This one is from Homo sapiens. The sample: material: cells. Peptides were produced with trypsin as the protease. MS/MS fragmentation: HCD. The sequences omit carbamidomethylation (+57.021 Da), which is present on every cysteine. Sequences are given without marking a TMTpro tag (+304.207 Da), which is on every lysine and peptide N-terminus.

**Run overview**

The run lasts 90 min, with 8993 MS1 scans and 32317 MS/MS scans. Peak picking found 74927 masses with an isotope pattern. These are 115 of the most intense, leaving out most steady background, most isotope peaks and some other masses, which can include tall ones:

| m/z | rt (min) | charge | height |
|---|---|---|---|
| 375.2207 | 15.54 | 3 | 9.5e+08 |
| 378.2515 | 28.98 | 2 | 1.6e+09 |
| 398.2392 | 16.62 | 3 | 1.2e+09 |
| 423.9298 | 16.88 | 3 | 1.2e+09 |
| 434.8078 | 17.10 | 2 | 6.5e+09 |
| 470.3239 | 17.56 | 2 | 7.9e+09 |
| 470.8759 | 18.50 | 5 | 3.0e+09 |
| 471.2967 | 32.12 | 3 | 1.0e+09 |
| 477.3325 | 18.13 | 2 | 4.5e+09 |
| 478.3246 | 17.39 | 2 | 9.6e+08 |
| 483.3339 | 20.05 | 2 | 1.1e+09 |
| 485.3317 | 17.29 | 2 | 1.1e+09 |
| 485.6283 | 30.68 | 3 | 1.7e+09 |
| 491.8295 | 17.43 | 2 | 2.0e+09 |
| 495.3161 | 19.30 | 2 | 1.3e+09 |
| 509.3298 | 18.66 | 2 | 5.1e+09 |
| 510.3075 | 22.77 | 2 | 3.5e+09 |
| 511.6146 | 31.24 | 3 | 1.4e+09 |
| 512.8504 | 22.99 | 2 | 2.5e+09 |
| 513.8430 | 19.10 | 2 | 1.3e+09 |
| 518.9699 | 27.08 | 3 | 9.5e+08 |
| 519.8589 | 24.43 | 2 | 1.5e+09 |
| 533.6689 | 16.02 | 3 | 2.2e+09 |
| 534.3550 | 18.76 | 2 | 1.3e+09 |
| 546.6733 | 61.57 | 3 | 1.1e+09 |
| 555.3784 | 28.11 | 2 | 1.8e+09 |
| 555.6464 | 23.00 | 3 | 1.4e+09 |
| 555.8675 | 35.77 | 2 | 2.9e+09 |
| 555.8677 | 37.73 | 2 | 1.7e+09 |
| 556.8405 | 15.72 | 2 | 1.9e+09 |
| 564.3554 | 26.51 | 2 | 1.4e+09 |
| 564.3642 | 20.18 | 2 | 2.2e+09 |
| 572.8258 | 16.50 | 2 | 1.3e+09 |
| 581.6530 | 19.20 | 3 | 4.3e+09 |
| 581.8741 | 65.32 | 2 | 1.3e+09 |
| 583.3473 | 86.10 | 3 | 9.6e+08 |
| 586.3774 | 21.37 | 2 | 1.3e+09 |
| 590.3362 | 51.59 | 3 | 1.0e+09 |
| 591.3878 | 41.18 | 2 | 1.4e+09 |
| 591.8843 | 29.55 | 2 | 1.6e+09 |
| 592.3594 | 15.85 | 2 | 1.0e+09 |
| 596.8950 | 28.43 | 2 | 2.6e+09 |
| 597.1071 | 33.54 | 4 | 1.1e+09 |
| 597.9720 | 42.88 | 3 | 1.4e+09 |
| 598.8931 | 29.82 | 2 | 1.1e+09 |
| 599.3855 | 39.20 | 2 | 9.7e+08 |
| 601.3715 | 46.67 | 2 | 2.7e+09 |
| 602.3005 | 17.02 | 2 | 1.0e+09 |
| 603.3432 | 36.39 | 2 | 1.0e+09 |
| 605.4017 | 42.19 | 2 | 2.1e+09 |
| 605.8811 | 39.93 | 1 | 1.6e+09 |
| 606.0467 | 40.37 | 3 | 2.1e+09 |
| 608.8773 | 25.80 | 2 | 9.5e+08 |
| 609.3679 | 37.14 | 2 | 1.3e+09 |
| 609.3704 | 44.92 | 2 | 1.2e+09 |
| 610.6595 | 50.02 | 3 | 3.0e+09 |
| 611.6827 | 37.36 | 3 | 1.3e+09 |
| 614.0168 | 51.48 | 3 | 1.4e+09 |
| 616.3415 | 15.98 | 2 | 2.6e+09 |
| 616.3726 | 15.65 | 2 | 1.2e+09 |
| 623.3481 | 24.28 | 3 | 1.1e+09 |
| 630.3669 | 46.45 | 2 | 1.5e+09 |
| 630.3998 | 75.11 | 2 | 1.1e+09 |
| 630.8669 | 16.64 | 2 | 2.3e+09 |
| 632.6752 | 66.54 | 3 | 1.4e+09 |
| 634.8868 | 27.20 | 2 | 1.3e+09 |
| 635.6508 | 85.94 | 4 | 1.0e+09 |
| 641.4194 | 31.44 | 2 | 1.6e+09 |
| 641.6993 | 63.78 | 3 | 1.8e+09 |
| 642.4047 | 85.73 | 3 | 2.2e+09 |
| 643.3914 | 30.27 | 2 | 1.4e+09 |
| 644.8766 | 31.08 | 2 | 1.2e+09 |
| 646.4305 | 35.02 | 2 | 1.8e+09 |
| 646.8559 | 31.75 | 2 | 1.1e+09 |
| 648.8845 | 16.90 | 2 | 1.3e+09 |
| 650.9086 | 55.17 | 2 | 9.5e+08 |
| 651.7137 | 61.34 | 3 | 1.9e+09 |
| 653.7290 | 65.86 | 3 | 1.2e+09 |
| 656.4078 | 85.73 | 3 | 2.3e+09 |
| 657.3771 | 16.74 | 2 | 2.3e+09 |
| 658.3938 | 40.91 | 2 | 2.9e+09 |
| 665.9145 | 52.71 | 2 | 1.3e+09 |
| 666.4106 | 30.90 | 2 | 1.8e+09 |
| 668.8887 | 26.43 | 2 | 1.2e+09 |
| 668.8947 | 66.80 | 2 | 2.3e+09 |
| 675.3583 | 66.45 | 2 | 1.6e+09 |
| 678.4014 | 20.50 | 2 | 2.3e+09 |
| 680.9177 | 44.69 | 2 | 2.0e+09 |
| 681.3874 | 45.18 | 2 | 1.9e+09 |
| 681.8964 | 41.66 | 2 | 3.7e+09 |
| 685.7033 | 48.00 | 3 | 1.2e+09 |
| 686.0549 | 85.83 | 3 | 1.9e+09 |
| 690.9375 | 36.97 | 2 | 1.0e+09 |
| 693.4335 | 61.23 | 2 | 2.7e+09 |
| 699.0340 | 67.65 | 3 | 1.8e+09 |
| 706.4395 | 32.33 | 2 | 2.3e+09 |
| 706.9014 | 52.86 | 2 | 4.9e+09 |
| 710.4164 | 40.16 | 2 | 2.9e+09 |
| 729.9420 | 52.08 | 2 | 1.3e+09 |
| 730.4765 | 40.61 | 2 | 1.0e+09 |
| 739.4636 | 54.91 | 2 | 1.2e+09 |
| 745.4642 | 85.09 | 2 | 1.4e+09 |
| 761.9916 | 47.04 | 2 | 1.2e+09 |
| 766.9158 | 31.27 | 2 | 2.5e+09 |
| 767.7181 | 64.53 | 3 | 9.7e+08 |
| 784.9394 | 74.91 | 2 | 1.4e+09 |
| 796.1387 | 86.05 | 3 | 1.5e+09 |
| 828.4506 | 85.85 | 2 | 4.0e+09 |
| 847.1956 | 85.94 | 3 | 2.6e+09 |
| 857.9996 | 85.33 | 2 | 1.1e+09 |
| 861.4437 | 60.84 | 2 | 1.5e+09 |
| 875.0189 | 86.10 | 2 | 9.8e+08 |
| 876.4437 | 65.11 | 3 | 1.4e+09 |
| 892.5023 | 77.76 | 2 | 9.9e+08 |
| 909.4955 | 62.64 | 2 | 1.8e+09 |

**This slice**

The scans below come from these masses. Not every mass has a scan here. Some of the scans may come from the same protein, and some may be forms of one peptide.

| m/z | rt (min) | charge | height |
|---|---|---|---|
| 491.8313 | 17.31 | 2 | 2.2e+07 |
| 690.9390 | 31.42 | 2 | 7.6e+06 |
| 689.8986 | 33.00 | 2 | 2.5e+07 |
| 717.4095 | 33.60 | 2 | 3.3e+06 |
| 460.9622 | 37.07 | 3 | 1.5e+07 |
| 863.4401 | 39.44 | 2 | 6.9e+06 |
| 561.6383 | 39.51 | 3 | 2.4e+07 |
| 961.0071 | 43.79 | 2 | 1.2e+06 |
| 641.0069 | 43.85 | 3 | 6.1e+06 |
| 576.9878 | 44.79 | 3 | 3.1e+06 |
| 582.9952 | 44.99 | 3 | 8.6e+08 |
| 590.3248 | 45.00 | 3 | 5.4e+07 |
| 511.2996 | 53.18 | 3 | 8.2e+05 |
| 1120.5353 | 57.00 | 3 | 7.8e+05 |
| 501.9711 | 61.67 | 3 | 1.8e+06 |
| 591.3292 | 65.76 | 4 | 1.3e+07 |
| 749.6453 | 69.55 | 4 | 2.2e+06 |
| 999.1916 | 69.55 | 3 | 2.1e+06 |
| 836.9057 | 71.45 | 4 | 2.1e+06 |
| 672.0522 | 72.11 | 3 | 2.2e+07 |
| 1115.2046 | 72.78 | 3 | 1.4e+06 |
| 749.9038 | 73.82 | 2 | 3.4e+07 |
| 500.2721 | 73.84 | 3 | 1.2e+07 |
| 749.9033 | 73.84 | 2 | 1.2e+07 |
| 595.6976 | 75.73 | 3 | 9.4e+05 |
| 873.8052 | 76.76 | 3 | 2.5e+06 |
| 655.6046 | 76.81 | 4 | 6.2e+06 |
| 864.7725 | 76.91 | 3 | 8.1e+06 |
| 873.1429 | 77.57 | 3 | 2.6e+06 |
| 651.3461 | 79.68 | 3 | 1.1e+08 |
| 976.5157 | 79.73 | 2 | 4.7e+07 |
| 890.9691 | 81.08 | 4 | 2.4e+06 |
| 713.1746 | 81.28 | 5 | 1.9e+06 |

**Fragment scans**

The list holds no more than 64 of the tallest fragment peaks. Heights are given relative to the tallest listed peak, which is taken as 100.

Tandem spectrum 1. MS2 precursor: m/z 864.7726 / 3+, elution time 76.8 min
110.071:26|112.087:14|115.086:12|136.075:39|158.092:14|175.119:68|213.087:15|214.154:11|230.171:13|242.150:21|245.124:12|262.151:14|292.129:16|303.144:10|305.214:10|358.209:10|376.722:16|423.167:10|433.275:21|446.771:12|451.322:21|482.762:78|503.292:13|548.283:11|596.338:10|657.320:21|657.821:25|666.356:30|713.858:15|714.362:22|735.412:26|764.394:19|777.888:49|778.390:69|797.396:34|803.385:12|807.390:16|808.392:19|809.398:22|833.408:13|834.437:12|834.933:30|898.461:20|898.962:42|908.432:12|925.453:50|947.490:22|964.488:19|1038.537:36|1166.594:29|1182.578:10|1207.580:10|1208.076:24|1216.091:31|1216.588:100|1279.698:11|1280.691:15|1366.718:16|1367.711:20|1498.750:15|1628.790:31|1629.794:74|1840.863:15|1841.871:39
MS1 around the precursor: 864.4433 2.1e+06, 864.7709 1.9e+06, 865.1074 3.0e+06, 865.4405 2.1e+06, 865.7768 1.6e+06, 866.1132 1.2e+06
What each peak is: 175.119 [y1 +R], 262.151 [y2 +S], 503.292 [y4 +QL], 666.356 [y5 +Y], 797.396 [y6 +M], 925.453 [y7 +Q], 1038.537 [y8 +I], 1166.594 [y9 +Q], 1366.718 [y11 +SL], 1628.790 [y13 +MM], 1840.863 [y15 +PD], 433.275 [b1 +Q], 596.338 [b2 +Y], 376.722 [b3^2 +R], 482.762 [b5^2 +PD], 548.283 [b6^2 +M], 657.320 [b8^2 +MS], 713.858 [b9^2 +L], 777.888 [b10^2 +Q], 834.437 [b11^2 +I], 898.461 [b12^2 +Q], 158.092 [y1-NH3], 245.124 [y2-NH3], 358.209 [y3-NH3], 908.432 [y7-NH3], 735.412 [b3-NH3], 947.490 [b5-NH3], 213.087 [internal PD], 214.154 [internal LQ-CO], 242.150 [internal LQ], 292.129 [internal YQ], 423.167 [internal QMY], 112.087 [immonium R-NH3], 136.075 [immonium Y], 305.214 [cleaved tag], 657.821 [b8^2 M+1], 714.362 [b9^2 M+1], 778.390 [b10^2 M+1], 898.962 [b12^2 M+1], 1367.711 [y11 M+1]
Best candidate: QYRPDMMSLQIQMYQLSR [firm]

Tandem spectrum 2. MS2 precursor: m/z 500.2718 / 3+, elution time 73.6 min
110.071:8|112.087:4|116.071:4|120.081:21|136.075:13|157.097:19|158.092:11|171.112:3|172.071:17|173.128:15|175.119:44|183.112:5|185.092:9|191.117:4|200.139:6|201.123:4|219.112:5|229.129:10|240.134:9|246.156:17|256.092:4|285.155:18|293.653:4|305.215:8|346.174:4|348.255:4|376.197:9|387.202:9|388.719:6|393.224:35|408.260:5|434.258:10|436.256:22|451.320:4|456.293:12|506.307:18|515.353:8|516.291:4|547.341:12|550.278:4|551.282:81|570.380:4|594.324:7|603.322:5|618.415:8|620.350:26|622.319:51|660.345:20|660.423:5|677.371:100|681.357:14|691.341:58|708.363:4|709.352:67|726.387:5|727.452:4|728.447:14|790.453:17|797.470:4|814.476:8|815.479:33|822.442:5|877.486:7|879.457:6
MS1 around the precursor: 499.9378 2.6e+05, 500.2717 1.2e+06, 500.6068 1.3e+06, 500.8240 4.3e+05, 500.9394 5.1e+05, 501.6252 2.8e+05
What each peak is: 175.119 [y1 +R], 246.156 [y2 +A], 393.224 [y3 +F], 506.307 [y4 +L], 620.350 [y5 +N], 677.371 [y6 +G], 790.453 [y7 +L], 877.486 [y8 +S], 436.256 [b1 +M], 551.282 [b2 +D], 622.319 [b3 +A], 709.352 [b4 +S], 822.442 [b5 +L], 879.457 [b6 +G], 158.092 [y1-NH3], 229.129 [y2-NH3], 376.197 [y3-NH3], 603.322 [y5-NH3], 660.345 [y6-NH3], 691.341 [b4-H2O], 408.260 [a1], 594.324 [a3], 681.357 [a4], 171.112 [internal LG], 172.071 [internal GN], 173.128 [internal SL-CO], 183.112 [internal SL-H2O], 191.117 [internal FA-CO], 201.123 [internal SL], 219.112 [internal FA], 285.155 [internal LGN], 112.087 [immonium R-NH3], 120.081 [immonium F], 305.215 [cleaved tag]
Best candidate: MDASLGNLFAR [firm]

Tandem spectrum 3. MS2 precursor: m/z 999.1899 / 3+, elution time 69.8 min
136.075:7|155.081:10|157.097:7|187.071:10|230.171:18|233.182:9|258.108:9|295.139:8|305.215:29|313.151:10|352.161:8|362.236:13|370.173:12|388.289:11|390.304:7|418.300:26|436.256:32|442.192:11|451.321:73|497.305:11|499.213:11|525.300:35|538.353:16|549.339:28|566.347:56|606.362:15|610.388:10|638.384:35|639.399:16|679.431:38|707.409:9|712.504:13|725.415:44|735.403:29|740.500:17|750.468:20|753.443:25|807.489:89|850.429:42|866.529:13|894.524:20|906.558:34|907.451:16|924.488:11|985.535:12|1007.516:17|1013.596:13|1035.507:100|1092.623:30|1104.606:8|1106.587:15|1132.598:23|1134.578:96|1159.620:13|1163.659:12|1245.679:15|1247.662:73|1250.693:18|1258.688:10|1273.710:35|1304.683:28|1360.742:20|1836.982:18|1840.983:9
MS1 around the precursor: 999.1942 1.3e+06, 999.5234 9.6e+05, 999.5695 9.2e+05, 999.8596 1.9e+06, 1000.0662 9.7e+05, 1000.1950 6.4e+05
What each peak is: 451.321 [y1 +K], 566.347 [y2 +D], 679.431 [y3 +L], 750.468 [y4 +A], 807.489 [y5 +G], 906.558 [y6 +V], 1092.623 [y8 +GE], 1163.659 [y9 +A], 1250.693 [y10 +S], 436.256 [b1 +M], 549.339 [b2 +L], 606.362 [b3 +G], 735.403 [b4 +E], 850.429 [b5 +D], 907.451 [b6 +G], 1035.507 [b7 +Q], 1134.578 [b8 +V], 1247.662 [b9 +I], 1304.683 [b10 +G], 707.409 [a4], 1007.516 [a7], 1106.587 [a8], 155.081 [internal GP], 157.097 [internal VG], 187.071 [internal GE], 258.108 [internal QE], 295.139 [internal PSQ-H2O], 313.151 [internal PSQ], 370.173 [internal GPSQ], 442.192 [internal PSQE], 305.215 [cleaved tag]
Best candidate: MLGEDGQVIGPSQESAGEVGALDK [firm]
Further peaks fit a co-eluting peptide: GYISPYFINTSK (2+), giving 525.300 [b2], 538.353 [y2], 638.384 [b3], 639.399 [y3], 725.415 [b4], 753.443 [y4], 866.529 [y5], 985.535 [b6], 1013.596 [y6], 1132.598 [b7], 1245.679 [b8], 1273.710 [y8], 1360.742 [y9]

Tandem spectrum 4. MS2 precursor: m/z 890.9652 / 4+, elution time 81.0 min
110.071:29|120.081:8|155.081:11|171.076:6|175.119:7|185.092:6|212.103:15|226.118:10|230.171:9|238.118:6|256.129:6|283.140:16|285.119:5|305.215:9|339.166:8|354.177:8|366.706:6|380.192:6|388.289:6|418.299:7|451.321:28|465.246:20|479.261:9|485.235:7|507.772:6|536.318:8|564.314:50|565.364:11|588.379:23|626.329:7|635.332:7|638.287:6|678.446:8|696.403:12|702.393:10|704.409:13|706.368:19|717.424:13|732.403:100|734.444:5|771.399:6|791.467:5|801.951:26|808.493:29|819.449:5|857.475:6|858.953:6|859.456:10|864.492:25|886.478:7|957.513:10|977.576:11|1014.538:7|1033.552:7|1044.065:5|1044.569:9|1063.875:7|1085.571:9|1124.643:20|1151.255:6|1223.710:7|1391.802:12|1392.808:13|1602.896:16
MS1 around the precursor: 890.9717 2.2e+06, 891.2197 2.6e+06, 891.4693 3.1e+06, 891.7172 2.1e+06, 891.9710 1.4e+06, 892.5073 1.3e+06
What each peak is: 451.321 [y1 +K], 588.379 [y2 +H], 717.424 [y3 +E], 864.492 [y4 +F], 977.576 [y5 +I], 1124.643 [y6 +F], 1223.710 [y7 +V], 1391.802 [y9 +PA], 696.403 [y9^2], 1602.896 [y11 +PN], 801.951 [y11^2], 1044.065 [y16^2], 465.246 [b1 +C], 564.314 [b2 +V], 732.403 [b4 +PA], 886.478 [b6 +PG], 957.513 [b7 +A], 1014.538 [b8 +G], 1085.571 [b9 +A], 857.475 [y12-NH3^2], 536.318 [a2], 704.409 [a4], 155.081 [internal PG], 185.092 [internal SP], 212.103 [internal PN], 226.118 [internal QP], 238.118 [internal PSA-H2O], 256.129 [internal PSA], 283.140 [internal NPA], 354.177 [internal PGAGA], 380.192 [internal PNPA], 479.261 [internal PNPAV], 485.235 [internal PSATQ], 626.329 [internal PNPAVF], 110.071 [immonium H], 120.081 [immonium F], 305.215 [cleaved tag], 1044.569 [y16^2 M+1], 1392.808 [y9 M+1]
Best candidate: CVPAPGAGASGGTSPSATQPNPAVFIFEHK [firm]

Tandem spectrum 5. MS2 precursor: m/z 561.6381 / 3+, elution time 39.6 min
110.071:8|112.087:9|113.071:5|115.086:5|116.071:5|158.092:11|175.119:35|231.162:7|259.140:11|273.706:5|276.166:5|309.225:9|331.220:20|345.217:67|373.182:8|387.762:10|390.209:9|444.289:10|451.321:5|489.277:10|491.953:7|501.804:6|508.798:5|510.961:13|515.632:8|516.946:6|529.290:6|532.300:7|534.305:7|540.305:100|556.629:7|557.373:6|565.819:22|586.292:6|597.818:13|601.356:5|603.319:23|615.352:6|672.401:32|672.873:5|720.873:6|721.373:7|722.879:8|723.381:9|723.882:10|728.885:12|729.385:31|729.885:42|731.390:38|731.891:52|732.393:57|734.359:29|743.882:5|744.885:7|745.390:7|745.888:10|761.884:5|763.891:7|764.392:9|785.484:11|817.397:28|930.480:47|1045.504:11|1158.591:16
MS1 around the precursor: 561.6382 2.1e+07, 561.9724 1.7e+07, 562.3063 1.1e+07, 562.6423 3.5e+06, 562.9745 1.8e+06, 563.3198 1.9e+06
What each peak is: 175.119 [y1 +R], 276.166 [y2 +T], 390.209 [y3 +N], 489.277 [y4 +V], 603.319 [y5 +N], 734.359 [y6 +M], 231.162 [b1^2 +R], 345.217 [b3^2 +LD], 597.818 [b7^2], 158.092 [y1-NH3], 259.140 [y2-NH3], 373.182 [y3-NH3], 586.292 [y5-NH3], 817.397 [y7-CH4SO], 930.480 [y8-CH4SO], 1045.504 [y9-CH4SO], 1158.591 [y10-CH4SO], 557.373 [b2-NH3], 672.401 [b3-NH3], 785.484 [b4-NH3], 745.888 [b10-H2O^2], 540.305 [parent-CH4SO^3], 112.087 [immonium R-NH3]
Best candidate: RLDLM[+15.9949]MNVNTR [firm]

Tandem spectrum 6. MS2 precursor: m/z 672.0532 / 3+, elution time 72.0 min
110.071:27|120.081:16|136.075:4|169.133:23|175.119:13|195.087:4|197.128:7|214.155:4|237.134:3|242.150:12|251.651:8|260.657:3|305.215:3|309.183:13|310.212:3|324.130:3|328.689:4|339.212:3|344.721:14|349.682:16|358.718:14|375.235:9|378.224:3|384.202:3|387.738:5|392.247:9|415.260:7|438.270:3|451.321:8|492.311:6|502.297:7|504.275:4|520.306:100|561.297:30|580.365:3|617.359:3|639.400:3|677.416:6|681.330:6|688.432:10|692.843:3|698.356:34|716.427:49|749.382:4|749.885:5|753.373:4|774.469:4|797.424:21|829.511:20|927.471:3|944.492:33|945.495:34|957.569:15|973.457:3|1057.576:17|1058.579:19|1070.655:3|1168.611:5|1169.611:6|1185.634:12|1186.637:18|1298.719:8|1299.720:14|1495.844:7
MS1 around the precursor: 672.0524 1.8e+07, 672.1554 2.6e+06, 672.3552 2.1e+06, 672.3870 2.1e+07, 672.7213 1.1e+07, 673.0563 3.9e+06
What each peak is: 175.119 [y1 +R], 375.235 [y3 +SL], 504.275 [y4 +E], 561.297 [y5 +G], 698.356 [y6 +H], 349.682 [y6^2], 797.424 [y7 +V], 944.492 [y8 +F], 1057.576 [y9 +I], 1185.634 [y10 +Q], 1298.719 [y11 +L], 392.247 [b1 +S], 520.306 [b2 +Q], 617.359 [b3 +P], 716.427 [b4 +V], 829.511 [b5 +L], 957.569 [b6 +Q], 1070.655 [b7 +I], 681.330 [y6-NH3], 927.471 [y8-NH3], 1168.611 [y10-NH3], 502.297 [b2-H2O], 492.311 [a2], 688.432 [a4], 169.133 [internal PV-CO], 195.087 [internal HG], 197.128 [internal PV], 214.155 [internal LQ-CO], 237.134 [internal VH], 242.150 [internal LQ], 310.212 [internal PVL], 324.130 [internal HGE], 384.202 [internal FVH], 438.270 [internal QPVL], 110.071 [immonium H], 120.081 [immonium F], 305.215 [cleaved tag], 945.495 [y8 M+1], 1058.579 [y9 M+1], 1169.611 [y10-NH3 M+1]
Best candidate: SQPVLQIFVHGESLR [firm]

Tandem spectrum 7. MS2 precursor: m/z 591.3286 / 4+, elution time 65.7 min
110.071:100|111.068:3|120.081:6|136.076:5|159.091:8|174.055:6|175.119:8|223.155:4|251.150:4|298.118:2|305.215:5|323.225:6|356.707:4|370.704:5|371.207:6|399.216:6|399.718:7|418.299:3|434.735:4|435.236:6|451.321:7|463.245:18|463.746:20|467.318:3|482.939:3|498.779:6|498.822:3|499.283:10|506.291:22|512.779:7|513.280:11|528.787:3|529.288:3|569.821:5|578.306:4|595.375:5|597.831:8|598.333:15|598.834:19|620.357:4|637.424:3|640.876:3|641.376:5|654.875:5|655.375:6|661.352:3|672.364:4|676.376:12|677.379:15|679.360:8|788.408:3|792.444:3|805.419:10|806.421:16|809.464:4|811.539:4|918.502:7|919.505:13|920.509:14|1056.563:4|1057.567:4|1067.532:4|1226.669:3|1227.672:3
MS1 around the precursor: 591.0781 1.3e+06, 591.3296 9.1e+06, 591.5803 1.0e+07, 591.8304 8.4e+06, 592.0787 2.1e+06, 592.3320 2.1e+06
What each peak is: 175.119 [y1 +R], 676.376 [y6], 805.419 [y7 +E], 918.502 [y8 +L], 506.291 [b3 +SGG], 370.704 [b5^2 +PH], 399.216 [b6^2 +G], 434.735 [b7^2 +A], 463.245 [b8^2 +G], 512.779 [b9^2 +V], 597.831 [b11^2 +LG], 223.155 [internal LH-CO], 251.150 [internal LH], 110.071 [immonium H], 120.081 [immonium F], 305.215 [cleaved tag], 463.746 [b8^2 M+1]
Best candidate: SGGPHGAGVLGLHLEGPFISR [firm]

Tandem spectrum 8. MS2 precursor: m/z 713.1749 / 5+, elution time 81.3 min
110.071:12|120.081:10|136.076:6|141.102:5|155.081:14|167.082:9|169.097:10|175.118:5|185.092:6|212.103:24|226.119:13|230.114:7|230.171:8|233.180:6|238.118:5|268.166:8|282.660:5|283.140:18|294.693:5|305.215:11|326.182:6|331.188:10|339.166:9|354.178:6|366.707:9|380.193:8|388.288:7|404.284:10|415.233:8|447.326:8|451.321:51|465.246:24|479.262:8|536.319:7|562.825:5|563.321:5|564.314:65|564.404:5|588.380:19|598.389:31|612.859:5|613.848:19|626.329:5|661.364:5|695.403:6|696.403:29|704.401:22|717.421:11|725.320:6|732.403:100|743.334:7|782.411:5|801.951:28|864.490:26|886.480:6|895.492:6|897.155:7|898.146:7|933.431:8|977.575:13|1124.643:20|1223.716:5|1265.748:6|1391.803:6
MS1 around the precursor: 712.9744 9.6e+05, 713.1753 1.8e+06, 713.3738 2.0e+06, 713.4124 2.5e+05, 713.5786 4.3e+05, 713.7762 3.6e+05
What each peak is: 451.321 [y1 +K], 588.380 [y2 +H], 294.693 [y2^2], 717.421 [y3 +E], 864.490 [y4 +F], 977.575 [y5 +I], 1124.643 [y6 +F], 562.825 [y6^2], 1223.716 [y7 +V], 1391.803 [y9 +PA], 696.403 [y9^2], 801.951 [y11^2 +PN], 465.246 [b1 +C], 564.314 [b2 +V], 661.364 [b3 +P], 732.403 [b4 +A], 886.480 [b6 +PG], 536.319 [a2], 141.102 [internal PA-CO], 155.081 [internal PG], 167.082 [internal SP-H2O], 169.097 [internal PA], 185.092 [internal SP], 212.103 [internal PN], 226.119 [internal QP], 230.114 [internal TQ], 268.166 [internal VPA], 283.140 [internal NPA], 354.178 [internal PGAGA], 380.193 [internal PNPA], 415.233 [internal PAVF], 479.262 [internal PNPAV], 626.329 [internal PNPAVF], 110.071 [immonium H], 120.081 [immonium F], 305.215 [cleaved tag]
Best candidate: CVPAPGAGASGGTSPSATQPNPAVFIFEHK picked at isotope +1 [good]

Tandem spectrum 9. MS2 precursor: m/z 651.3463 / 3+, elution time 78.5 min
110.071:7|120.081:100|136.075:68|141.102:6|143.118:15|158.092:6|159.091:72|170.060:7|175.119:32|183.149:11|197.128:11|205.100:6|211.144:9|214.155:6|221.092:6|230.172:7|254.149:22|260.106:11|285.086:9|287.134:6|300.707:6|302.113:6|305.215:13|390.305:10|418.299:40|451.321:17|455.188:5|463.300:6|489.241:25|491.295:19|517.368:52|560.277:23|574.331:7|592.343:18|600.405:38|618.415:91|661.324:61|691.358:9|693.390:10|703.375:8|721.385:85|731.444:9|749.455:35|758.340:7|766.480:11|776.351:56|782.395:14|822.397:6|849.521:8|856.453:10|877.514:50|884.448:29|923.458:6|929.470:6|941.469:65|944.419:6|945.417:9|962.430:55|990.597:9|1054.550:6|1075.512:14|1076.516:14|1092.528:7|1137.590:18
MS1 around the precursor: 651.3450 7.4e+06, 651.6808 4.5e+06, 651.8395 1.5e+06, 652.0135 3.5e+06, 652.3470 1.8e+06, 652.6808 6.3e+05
What each peak is: 175.119 [y1 +R], 489.241 [y4 +GQE], 560.277 [y5 +A], 661.324 [y6 +T], 776.351 [y7 +D], 962.430 [y8 +W], 1075.512 [y9 +I], 418.299 [b1 +L], 517.368 [b2 +V], 618.415 [b3 +T], 749.455 [b4 +M], 877.514 [b5 +Q], 990.597 [b6 +I], 158.092 [y1-NH3], 287.134 [y2-NH3], 758.340 [y7-H2O], 944.419 [y8-H2O], 600.405 [b3-H2O], 731.444 [b4-H2O], 390.305 [a1], 849.521 [a5], 260.106 [internal MQ], 302.113 [internal WD], 159.091 [immonium W], 305.215 [cleaved tag], 1076.516 [y9 M+1]
Best candidate: LVTMQIWDTAGQER [firm]

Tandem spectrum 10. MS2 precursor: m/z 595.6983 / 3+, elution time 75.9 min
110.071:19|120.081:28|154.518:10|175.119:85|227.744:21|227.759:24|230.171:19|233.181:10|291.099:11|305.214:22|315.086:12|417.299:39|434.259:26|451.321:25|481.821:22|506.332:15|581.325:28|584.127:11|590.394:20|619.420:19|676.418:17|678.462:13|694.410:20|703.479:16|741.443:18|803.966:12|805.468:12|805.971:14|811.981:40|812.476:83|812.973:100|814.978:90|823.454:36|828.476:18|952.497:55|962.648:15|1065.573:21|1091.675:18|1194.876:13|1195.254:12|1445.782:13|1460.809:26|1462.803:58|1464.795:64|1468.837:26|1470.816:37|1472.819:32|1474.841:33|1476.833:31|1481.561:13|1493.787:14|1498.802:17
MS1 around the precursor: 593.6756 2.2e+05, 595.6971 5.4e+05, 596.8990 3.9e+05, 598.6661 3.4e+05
What each peak is: 175.119 [y1 +R], 417.299 [y4^2 +IIK], 481.821 [y5^2 +E], 1091.675 [y6 +E], 676.418 [y8^2 +FL], 434.259 [b1 +E], 581.325 [b2 +F], 694.410 [b3 +L], 823.454 [b4 +E], 952.497 [b5 +E], 1065.573 [b6 +I], 590.394 [y2-NH3], 703.479 [y3-NH3], 120.081 [immonium F], 305.214 [cleaved tag]
Best candidate: EFLEEIIKR [firm]

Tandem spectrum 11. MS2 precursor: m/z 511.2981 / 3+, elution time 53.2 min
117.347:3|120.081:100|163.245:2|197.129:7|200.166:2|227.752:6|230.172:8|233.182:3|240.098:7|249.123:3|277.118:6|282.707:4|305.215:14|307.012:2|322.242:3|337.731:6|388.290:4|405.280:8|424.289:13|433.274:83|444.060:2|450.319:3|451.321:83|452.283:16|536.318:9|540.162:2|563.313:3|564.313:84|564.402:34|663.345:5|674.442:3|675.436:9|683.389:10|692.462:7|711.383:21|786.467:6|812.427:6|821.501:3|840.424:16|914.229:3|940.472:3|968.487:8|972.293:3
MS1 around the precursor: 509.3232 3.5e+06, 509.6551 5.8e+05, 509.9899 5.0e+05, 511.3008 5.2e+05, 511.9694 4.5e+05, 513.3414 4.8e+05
What each peak is: 451.321 [y1 +K], 564.402 [y2 +L], 282.707 [y2^2], 692.462 [y3 +Q], 821.501 [y4 +E], 433.274 [b1 +Q], 564.313 [b2 +M], 711.383 [b3 +F], 840.424 [b4 +E], 968.487 [b5 +Q], 675.436 [y3-NH3], 405.280 [a1], 536.318 [a2], 683.389 [a3], 812.427 [a4], 249.123 [internal FE-CO], 277.118 [internal FE], 120.081 [immonium F], 305.215 [cleaved tag]
Best candidate: QMFEQLK [firm]

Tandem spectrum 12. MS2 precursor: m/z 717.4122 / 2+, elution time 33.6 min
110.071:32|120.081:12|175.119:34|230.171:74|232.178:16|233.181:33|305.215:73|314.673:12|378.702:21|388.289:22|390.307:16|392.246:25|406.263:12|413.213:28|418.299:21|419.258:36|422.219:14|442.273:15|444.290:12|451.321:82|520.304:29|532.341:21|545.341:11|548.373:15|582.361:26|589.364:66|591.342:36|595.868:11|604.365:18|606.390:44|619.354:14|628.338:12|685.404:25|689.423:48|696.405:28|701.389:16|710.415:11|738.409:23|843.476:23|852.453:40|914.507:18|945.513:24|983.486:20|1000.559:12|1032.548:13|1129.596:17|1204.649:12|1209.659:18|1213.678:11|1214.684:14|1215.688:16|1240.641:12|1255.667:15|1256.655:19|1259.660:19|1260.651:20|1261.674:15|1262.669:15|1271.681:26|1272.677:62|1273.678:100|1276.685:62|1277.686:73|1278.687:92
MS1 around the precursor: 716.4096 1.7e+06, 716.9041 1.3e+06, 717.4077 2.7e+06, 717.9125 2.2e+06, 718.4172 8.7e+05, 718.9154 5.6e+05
What each peak is: 451.321 [y1 +K], 582.361 [y2 +M], 696.405 [y3 +N], 843.476 [y4 +F], 914.507 [y5 +A], 392.246 [b1 +S], 520.304 [b2 +Q], 591.342 [b3 +A], 738.409 [b4 +F], 852.453 [b5 +N], 983.486 [b6 +M], 710.415 [a4], 120.081 [immonium F], 305.215 [cleaved tag]
Best candidate: SQAFNMK [good]

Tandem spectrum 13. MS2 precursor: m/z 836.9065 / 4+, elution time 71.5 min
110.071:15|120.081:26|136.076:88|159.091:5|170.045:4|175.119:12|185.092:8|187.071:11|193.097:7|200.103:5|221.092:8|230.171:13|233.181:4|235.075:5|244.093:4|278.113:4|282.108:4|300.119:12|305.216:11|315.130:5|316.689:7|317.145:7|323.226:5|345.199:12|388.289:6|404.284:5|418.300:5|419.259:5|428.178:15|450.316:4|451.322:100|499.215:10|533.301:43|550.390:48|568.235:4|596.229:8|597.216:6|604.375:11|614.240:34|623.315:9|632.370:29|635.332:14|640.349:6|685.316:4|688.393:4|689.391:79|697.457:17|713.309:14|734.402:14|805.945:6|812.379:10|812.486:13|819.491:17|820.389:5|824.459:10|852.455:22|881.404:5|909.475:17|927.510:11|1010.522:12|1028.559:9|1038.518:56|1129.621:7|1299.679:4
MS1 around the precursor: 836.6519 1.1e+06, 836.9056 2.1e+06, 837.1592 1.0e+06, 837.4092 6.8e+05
What each peak is: 451.322 [y1 +K], 550.390 [y2 +V], 697.457 [y3 +F], 812.486 [y4 +D], 927.510 [y5 +D], 1028.559 [y6 +T], 419.259 [b2 +GG], 533.301 [b3 +N], 632.370 [b4 +V], 689.391 [b5 +G], 852.455 [b6 +Y], 909.475 [b7 +G], 1038.518 [b8 +E], 1299.679 [y9-CH4SO], 604.375 [a4], 824.459 [a6], 1010.522 [a8], 185.092 [internal PS], 187.071 [internal GE], 193.097 [internal GY-CO], 200.103 [internal QA], 221.092 [internal GY], 235.075 [internal SM[+15.9949]], 244.093 [internal DQ], 278.113 [internal GYG], 282.108 [internal PSD-H2O], 300.119 [internal PSD], 315.130 [internal DQA], 428.178 [internal PSDQ], 499.215 [internal PSDQA], 614.240 [internal PSDQAD], 120.081 [immonium F], 136.076 [immonium Y], 305.216 [cleaved tag]
Best candidate: GGNVGYGEPSDQADVVMSM[+15.9949]TTDDFVK picked at isotope +1 [tentative]; or GGNVGYGEPSDQADVVM[+15.9949]SMTTDDFVK picked at isotope +1 [tentative]

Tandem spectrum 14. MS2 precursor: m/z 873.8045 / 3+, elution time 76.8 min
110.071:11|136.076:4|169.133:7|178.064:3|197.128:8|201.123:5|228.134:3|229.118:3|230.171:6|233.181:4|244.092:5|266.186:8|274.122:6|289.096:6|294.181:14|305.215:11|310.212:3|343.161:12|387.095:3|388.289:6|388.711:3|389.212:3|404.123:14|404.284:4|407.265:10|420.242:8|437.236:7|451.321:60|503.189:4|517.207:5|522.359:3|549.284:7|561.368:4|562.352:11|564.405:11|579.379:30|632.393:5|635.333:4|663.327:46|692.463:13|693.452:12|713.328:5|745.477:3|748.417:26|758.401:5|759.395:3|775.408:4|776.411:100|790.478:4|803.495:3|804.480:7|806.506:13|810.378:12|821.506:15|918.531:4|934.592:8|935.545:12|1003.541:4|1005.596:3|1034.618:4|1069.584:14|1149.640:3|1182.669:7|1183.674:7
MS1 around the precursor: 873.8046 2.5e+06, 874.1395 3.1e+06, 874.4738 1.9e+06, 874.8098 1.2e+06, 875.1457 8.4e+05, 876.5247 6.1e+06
What each peak is: 451.321 [y1 +K], 579.379 [y2 +Q], 692.463 [y3 +L], 806.506 [y4 +N], 935.545 [y5 +E], 1034.618 [y6 +V], 1149.640 [y7 +D], 420.242 [b1 +D], 549.284 [b2 +E], 663.327 [b3 +N], 776.411 [b4 +L], 1069.584 [b7 +PPV], 1182.669 [b8 +I], 561.368 [y2-H2O], 562.352 [y2-NH3], 758.401 [b4-H2O], 635.333 [a3], 748.417 [a4], 169.133 [internal PV-CO], 197.128 [internal PV], 201.123 [internal VE-CO], 228.134 [internal NL], 229.118 [internal VE], 244.092 [internal EN], 274.122 [internal IC], 289.096 [internal CQ], 294.181 [internal PPV], 310.212 [internal PVI], 343.161 [internal QDV], 404.123 [internal CQD], 407.265 [internal LPPV], 503.189 [internal CQDV], 517.207 [internal ICQD], 713.328 [internal PVICQD], 305.215 [cleaved tag], 1183.674 [b8 M+1]
Best candidate: DENLPPVICQDVENLQK [firm]

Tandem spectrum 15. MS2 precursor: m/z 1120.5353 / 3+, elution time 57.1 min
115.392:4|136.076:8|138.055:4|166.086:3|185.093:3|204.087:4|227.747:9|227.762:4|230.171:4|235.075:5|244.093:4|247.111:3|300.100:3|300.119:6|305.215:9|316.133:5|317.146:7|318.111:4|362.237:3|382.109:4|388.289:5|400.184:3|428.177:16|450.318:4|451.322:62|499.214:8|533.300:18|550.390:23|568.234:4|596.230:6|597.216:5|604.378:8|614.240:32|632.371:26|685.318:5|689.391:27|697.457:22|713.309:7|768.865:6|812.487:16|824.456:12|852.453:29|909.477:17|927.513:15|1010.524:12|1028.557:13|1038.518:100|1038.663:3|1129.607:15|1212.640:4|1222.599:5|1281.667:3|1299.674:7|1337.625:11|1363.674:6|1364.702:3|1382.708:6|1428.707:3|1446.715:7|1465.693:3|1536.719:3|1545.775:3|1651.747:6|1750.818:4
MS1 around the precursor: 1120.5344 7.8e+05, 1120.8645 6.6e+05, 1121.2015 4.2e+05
What each peak is: 451.322 [y1 +K], 550.390 [y2 +V], 697.457 [y3 +F], 812.487 [y4 +D], 927.513 [y5 +D], 1028.557 [y6 +T], 1129.607 [y7 +T], 1363.674 [y9 +SM[+15.9949]], 362.237 [b1 +G], 533.300 [b3 +GN], 632.371 [b4 +V], 689.391 [b5 +G], 852.453 [b6 +Y], 909.477 [b7 +G], 1038.518 [b8 +E], 1222.599 [b10 +PS], 1337.625 [b11 +D], 1465.693 [b12 +Q], 1536.719 [b13 +A], 1651.747 [b14 +D], 1750.818 [b15 +V], 1212.640 [y8-CH4SO], 1299.674 [y9-CH4SO], 1446.715 [y10-CH4SO], 1545.775 [y11-CH4SO], 604.378 [a4], 824.456 [a6], 1010.524 [a8], 185.093 [internal PS], 235.075 [internal M[+15.9949]S], 244.093 [internal DQ], 247.111 [internal VM[+15.9949]], 300.119 [internal PSD], 382.109 [internal M[+15.9949]SM[+15.9949]], 428.177 [internal PSDQ], 499.214 [internal PSDQA], 614.240 [internal PSDQAD], 136.076 [immonium Y], 305.215 [cleaved tag]
Best candidate: GGNVGYGEPSDQADVVM[+15.9949]SM[+15.9949]TTDDFVK [firm]

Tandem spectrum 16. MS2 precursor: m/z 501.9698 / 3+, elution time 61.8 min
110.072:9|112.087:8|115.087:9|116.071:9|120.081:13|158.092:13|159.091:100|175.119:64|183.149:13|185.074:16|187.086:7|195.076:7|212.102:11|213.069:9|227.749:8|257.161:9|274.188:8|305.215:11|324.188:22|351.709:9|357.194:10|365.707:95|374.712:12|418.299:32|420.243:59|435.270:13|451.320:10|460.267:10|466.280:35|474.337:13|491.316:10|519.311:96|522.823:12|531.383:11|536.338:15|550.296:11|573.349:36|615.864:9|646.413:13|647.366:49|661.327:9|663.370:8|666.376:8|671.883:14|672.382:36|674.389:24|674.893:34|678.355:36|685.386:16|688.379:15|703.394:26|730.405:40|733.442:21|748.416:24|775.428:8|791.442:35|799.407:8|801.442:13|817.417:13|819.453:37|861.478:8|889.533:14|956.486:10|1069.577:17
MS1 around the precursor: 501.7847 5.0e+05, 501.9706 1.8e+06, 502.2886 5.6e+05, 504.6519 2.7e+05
What each peak is: 175.119 [y1 +R], 274.188 [y2 +V], 460.267 [y3 +W], 573.349 [y4 +L], 688.379 [y5 +D], 817.417 [y6 +E], 418.299 [b1 +L], 531.383 [b2 +L], 466.280 [b5^2 +RED], 522.823 [b6^2 +L], 615.864 [b7^2 +W], 158.092 [y1-NH3], 257.161 [y2-NH3], 799.407 [y6-H2O], 1069.577 [y8-NH3], 112.087 [immonium R-NH3], 159.091 [immonium W], 305.215 [cleaved tag]
Best candidate: LLREDLWVR [firm]

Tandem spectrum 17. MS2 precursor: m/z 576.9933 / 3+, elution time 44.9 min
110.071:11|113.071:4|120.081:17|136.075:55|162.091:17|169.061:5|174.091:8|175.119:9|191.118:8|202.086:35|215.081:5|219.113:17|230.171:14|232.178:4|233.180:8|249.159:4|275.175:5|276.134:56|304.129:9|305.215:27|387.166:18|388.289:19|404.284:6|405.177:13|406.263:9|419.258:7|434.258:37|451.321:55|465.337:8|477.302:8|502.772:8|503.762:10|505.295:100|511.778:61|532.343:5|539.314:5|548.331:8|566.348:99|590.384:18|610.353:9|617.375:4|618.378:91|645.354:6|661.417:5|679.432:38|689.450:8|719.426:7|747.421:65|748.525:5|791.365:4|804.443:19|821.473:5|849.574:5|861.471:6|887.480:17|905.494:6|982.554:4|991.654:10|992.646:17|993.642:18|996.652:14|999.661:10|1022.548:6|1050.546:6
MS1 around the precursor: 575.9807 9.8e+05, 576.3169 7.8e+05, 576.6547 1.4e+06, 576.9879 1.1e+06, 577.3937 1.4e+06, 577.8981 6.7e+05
What each peak is: 451.321 [y1 +K], 566.348 [y2 +D], 679.432 [y3 +I], 982.554 [y6 +GT[-18.0106]Y], 434.258 [b1 +E], 505.295 [b2 +A], 618.378 [b3 +I], 747.421 [b4 +E], 804.443 [b5 +G], 887.480 [b6 +T[-18.0106]], 1050.546 [b7 +Y], 548.331 [y2-H2O], 661.417 [y3-H2O], 406.263 [a1], 477.302 [a2], 590.384 [a3], 719.426 [a4], 1022.548 [a7], 304.129 [internal GT[-18.0106]Y], 136.075 [immonium Y], 305.215 [cleaved tag]
Best candidate: EAIEGT[-18.0106]YIDK [fair]

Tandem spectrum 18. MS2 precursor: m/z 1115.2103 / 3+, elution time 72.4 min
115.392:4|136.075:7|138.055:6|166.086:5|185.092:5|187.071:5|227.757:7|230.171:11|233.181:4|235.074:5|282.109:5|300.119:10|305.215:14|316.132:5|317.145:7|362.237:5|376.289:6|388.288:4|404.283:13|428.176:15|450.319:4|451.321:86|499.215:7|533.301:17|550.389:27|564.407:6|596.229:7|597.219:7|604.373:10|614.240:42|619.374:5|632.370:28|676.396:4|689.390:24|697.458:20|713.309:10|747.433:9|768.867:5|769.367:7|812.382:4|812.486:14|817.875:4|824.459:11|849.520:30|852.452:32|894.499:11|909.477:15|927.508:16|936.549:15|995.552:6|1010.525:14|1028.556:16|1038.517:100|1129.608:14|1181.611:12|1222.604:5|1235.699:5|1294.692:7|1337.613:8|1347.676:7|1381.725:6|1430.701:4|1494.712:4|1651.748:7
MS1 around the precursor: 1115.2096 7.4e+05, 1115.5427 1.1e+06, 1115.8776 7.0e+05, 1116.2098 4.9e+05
Against scan 15, this peptide measures about 15.97 Da lighter. The peaks in common include scan 15's b14, y1, y2, y3, y4, y5, y6 and y7. Moved by the same mass: scan 15's y9 to 1347.676.
What each peak is: 451.321 [y1 +K], 550.389 [y2 +V], 697.458 [y3 +F], 812.486 [y4 +D], 927.508 [y5 +D], 1028.556 [y6 +T], 1129.608 [y7 +T], 1347.676 [y9 +SM], 1494.712 [y10 +M[+15.9949]], 362.237 [b1 +G], 533.301 [b3 +GN], 632.370 [b4 +V], 689.390 [b5 +G], 852.452 [b6 +Y], 909.477 [b7 +G], 1038.517 [b8 +E], 1222.604 [b10 +PS], 1651.748 [b14], 604.373 [a4], 824.459 [a6], 1010.525 [a8], 185.092 [internal PS], 187.071 [internal GE], 235.074 [internal M[+15.9949]S], 282.109 [internal PSD-H2O], 300.119 [internal PSD], 428.176 [internal PSDQ], 499.215 [internal PSDQA], 614.240 [internal PSDQAD], 136.075 [immonium Y], 305.215 [cleaved tag]
Best candidate: GGNVGYGEPSDQADVVM[+15.9949]SMTTDDFVK [good]; or GGNVGYGEPSDQADVVMSM[+15.9949]TTDDFVK [speculative]

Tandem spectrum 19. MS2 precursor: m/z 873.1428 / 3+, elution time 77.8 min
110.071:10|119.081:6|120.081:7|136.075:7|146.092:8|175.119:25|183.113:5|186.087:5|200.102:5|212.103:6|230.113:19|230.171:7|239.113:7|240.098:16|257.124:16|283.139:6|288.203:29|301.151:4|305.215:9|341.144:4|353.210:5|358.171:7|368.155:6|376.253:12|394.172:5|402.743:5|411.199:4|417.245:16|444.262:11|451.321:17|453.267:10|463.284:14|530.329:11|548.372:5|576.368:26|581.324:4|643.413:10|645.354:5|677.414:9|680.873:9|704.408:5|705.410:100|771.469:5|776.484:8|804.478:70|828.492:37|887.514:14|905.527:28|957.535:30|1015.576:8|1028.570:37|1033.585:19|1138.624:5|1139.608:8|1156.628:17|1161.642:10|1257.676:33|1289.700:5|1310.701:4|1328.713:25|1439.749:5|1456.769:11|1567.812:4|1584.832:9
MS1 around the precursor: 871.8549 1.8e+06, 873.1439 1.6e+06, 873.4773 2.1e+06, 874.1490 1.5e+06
What each peak is: 175.119 [y1 +R], 288.203 [y2 +L], 417.245 [y3 +E], 530.329 [y4 +L], 643.413 [y5 +L], 771.469 [y6 +Q], 828.492 [y7 +G], 957.535 [y8 +E], 1028.570 [y9 +A], 1156.628 [y10 +Q], 1257.676 [y11 +T], 1328.713 [y12 +A], 1456.769 [y13 +Q], 1584.832 [y14 +Q], 376.253 [b1 +A], 463.284 [b2 +S], 576.368 [b3 +L], 705.410 [b4 +E], 804.478 [b5 +V], 905.527 [b6 +T], 1033.585 [b7 +Q], 1161.642 [b8 +Q], 1289.700 [b9 +Q], 1138.624 [y10-H2O], 1139.608 [y10-NH3], 1310.701 [y12-H2O], 1439.749 [y13-NH3], 1567.812 [y14-NH3], 887.514 [b6-H2O], 1015.576 [b7-H2O], 548.372 [a3], 677.414 [a4], 776.484 [a5], 186.087 [internal GQ], 200.102 [internal QA], 212.103 [internal TQ-H2O], 230.113 [internal TQ], 257.124 [internal QQ], 283.139 [internal QAT-H2O], 301.151 [internal QAT], 358.171 [internal TQQ], 305.215 [cleaved tag]
Best candidate: ASLEVTQQQATQAEGQLLELR [firm]

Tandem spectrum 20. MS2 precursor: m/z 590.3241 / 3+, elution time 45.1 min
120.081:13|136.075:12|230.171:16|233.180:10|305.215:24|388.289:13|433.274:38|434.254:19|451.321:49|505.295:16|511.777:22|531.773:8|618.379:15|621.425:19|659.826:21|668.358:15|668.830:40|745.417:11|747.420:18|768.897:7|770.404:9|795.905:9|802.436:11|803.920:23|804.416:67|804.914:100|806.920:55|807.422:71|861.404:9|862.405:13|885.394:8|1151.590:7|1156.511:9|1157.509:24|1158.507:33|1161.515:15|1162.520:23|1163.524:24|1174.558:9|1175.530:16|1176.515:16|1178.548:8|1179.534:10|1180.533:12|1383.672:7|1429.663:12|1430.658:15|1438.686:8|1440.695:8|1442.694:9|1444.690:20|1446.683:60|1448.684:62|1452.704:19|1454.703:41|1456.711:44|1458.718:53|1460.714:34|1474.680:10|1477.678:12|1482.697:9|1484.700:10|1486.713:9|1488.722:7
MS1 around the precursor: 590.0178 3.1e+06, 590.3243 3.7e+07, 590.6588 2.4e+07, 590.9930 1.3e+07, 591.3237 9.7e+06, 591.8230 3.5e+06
What each peak is: 451.321 [y1 +K], 511.777 [y6^2], 1151.590 [y7 +E], 668.358 [y9^2 +AI], 434.254 [b1 +E], 505.295 [b2 +A], 618.379 [b3 +I], 747.420 [b4 +E], 136.075 [immonium Y], 305.215 [cleaved tag]
Best candidate: EAIEGTYIDK, carrying a sodium ion in place of a proton (+21.982 Da) at an undetermined site [tentative]

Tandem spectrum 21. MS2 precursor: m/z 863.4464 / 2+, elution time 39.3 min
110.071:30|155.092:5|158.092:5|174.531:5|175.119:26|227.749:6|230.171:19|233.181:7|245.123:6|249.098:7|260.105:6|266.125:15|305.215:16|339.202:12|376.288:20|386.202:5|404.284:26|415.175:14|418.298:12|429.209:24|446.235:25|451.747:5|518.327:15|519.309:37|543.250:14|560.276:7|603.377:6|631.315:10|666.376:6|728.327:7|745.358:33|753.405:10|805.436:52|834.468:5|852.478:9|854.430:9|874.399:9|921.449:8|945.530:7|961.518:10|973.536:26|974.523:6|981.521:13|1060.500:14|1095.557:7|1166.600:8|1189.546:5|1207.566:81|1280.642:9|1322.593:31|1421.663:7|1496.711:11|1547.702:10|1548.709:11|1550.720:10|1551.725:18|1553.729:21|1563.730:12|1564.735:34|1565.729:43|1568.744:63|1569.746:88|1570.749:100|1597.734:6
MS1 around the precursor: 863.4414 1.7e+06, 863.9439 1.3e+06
What each peak is: 175.119 [y1 +R], 446.235 [y4 +PSS], 560.276 [y5 +N], 631.315 [y6 +A], 745.358 [y7 +N], 874.399 [y8 +E], 1060.500 [y10 +SV], 1207.566 [y11 +F], 1322.593 [y12 +D], 404.284 [b1 +V], 519.309 [b2 +D], 666.376 [b3 +F], 753.405 [b4 +S], 852.478 [b5 +V], 981.521 [b6 +E], 1095.557 [b7 +N], 1166.600 [b8 +A], 1280.642 [b9 +N], 158.092 [y1-NH3], 245.123 [y2-NH3], 429.209 [y4-NH3], 543.250 [y5-NH3], 728.327 [y7-NH3], 834.468 [b5-H2O], 376.288 [a1], 854.430 [parent-H2O^2], 305.215 [cleaved tag]
Best candidate: VDFSVENANPSSR [good]

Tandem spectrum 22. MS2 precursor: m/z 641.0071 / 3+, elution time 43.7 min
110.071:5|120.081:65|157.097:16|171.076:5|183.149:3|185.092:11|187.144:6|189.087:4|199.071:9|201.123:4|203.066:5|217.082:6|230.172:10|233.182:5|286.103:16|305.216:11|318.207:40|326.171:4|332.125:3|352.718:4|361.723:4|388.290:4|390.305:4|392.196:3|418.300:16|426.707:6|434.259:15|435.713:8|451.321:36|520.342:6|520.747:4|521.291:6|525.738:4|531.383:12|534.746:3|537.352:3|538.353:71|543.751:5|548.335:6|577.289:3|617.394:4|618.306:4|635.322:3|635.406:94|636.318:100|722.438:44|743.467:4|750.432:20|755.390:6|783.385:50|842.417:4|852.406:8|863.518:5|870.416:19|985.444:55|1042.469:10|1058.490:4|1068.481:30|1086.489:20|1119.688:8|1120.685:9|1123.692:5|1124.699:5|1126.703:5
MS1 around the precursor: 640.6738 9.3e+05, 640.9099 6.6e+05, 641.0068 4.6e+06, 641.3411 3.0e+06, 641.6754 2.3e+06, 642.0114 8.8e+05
What each peak is: 451.321 [y1 +K], 538.353 [y2 +S], 635.406 [y3 +P], 318.207 [y3^2], 722.438 [y4 +S], 361.723 [y4^2], 434.259 [b1 +E], 521.291 [b2 +S], 636.318 [b3 +D], 783.385 [b4 +F], 870.416 [b5 +S], 985.444 [b6 +D], 1086.489 [b7 +T], 520.342 [y2-H2O], 617.394 [y3-H2O], 352.718 [y4-H2O^2], 618.306 [b3-H2O], 852.406 [b5-H2O], 1068.481 [b7-H2O], 755.390 [a4], 157.097 [internal SP-CO], 185.092 [internal SP], 189.087 [internal DT-CO], 199.071 [internal DT-H2O], 201.123 [internal LS], 203.066 [internal SD], 217.082 [internal DT], 120.081 [immonium F], 305.216 [cleaved tag]
Best candidate: ESDFSDTLSPSK [firm]

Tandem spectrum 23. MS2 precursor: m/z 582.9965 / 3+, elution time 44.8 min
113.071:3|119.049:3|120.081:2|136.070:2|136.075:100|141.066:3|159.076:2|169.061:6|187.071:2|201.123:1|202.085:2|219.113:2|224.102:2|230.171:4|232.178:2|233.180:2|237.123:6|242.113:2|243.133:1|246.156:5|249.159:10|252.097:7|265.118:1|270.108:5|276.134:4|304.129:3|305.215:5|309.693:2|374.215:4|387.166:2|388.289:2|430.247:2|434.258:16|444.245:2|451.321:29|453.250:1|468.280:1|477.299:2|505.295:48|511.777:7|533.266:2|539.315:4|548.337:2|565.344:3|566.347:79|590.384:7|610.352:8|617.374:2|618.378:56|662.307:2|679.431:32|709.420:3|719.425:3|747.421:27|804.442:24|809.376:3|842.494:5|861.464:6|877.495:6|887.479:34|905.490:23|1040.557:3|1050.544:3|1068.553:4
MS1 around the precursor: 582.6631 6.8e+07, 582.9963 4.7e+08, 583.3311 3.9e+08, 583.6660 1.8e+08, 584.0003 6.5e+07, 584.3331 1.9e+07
What each peak is: 451.321 [y1 +K], 566.347 [y2 +D], 679.431 [y3 +I], 842.494 [y4 +Y], 434.258 [b1 +E], 505.295 [b2 +A], 618.378 [b3 +I], 747.421 [b4 +E], 804.442 [b5 +G], 905.490 [b6 +T], 1068.553 [b7 +Y], 548.337 [y2-H2O], 887.479 [b6-H2O], 1050.544 [b7-H2O], 477.299 [a2], 590.384 [a3], 719.425 [a4], 877.495 [a6], 1040.557 [a7], 141.066 [internal GT-H2O], 159.076 [internal GT], 169.061 [internal EG-H2O], 187.071 [internal EG], 237.123 [internal TY-CO], 243.133 [internal IE], 265.118 [internal TY], 136.075 [immonium Y], 305.215 [cleaved tag]
Best candidate: EAIEGTYIDK [firm]
Further peaks fit a co-eluting peptide: YAAVTQFEATDAR (3+), giving 246.156 [y2], 533.266 [y5], 539.315 [b2], 610.352 [b3], 662.307 [y6], 709.420 [b4], 809.376 [y7]

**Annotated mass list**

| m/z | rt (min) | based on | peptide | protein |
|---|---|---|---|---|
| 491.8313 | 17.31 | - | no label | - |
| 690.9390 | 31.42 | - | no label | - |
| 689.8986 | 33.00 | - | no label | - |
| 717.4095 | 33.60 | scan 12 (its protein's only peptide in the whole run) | SQAFNMK | BORA (rests on one peptide) |
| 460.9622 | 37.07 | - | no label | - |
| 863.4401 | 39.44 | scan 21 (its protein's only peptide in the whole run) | VDFSVENANPSSR | SMCR8 (rests on one peptide) |
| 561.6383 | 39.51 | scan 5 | RLDLM[+15.9949]MNVNTR | HSDL2 |
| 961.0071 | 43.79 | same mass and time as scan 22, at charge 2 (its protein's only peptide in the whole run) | ESDFSDTLSPSK | SLMAP (rests on one peptide) |
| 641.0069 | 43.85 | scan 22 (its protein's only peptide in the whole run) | ESDFSDTLSPSK | SLMAP (rests on one peptide) |
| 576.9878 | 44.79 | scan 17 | EAIEGT[-18.0106]YIDK (uncertain) | RPS11, if the peptide is right |
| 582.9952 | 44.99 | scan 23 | EAIEGTYIDK | RPS11 |
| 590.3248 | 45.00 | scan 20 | EAIEGTYIDK + a sodium ion in place of a proton (+21.982 Da) (site open) (only a guess) | RPS11, if the peptide is right |
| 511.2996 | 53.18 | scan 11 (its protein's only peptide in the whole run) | QMFEQLK | PABPC4L (rests on one peptide) |
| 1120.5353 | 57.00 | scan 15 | GGNVGYGEPSDQADVVM[+15.9949]SM[+15.9949]TTDDFVK | HSDL2 |
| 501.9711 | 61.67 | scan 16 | LLREDLWVR | AMDHD2 |
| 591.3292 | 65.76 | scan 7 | SGGPHGAGVLGLHLEGPFISR | AMDHD2 |
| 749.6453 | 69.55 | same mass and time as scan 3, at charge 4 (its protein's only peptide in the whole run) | MLGEDGQVIGPSQESAGEVGALDK | CUL7 (rests on one peptide) |
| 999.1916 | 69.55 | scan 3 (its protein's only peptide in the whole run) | MLGEDGQVIGPSQESAGEVGALDK | CUL7 (rests on one peptide) |
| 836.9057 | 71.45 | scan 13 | GGNVGYGEPSDQADVVMSM[+15.9949]TTDDFVK picked at isotope +1 (site uncertain) | HSDL2 |
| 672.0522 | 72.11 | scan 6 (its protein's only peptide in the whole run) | SQPVLQIFVHGESLR | ACSL5 (rests on one peptide) |
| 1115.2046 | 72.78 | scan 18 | GGNVGYGEPSDQADVVM[+15.9949]SMTTDDFVK (site uncertain) | HSDL2 |
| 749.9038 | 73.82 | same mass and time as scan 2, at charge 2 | MDASLGNLFAR | FAM3C |
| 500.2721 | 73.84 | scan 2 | MDASLGNLFAR | FAM3C |
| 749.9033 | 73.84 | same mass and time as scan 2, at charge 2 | MDASLGNLFAR | FAM3C |
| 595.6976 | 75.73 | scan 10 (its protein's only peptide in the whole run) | EFLEEIIKR | UBE3B (rests on one peptide) |
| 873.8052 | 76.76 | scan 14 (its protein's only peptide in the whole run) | DENLPPVICQDVENLQK | NUP58 (rests on one peptide) |
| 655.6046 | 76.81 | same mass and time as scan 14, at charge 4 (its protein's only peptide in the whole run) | DENLPPVICQDVENLQK | NUP58 (rests on one peptide) |
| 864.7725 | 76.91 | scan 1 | QYRPDMMSLQIQMYQLSR | TBC1D4 |
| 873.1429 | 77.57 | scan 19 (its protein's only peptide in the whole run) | ASLEVTQQQATQAEGQLLELR | TRIM65 (rests on one peptide) |
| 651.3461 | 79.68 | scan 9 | LVTMQIWDTAGQER | RAB7A |
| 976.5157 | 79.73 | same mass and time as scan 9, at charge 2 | LVTMQIWDTAGQER | RAB7A |
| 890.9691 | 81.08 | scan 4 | CVPAPGAGASGGTSPSATQPNPAVFIFEHK | TBC1D4 |
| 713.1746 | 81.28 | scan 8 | CVPAPGAGASGGTSPSATQPNPAVFIFEHK picked at isotope +1 | TBC1D4 |

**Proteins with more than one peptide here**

- Scans 1, 4 and 8: 2 peptides of TBC1 domain family member 4 (TBC1D4, O60343). These scans cover residues 93-122 and 1043-1060 of its 1298 residues.
- Scans 5, 13, 15 and 18: 2 peptides of Hydroxysteroid dehydrogenase-like protein 2 (HSDL2, Q6YN16). These scans cover residues 117-127 and 353-378 of its 418 residues.
- Scans 7 and 16: 2 peptides of N-acetylglucosamine-6-phosphate deacetylase (AMDHD2, Q9Y303). These scans cover residues 26-34 and 129-149 of its 409 residues.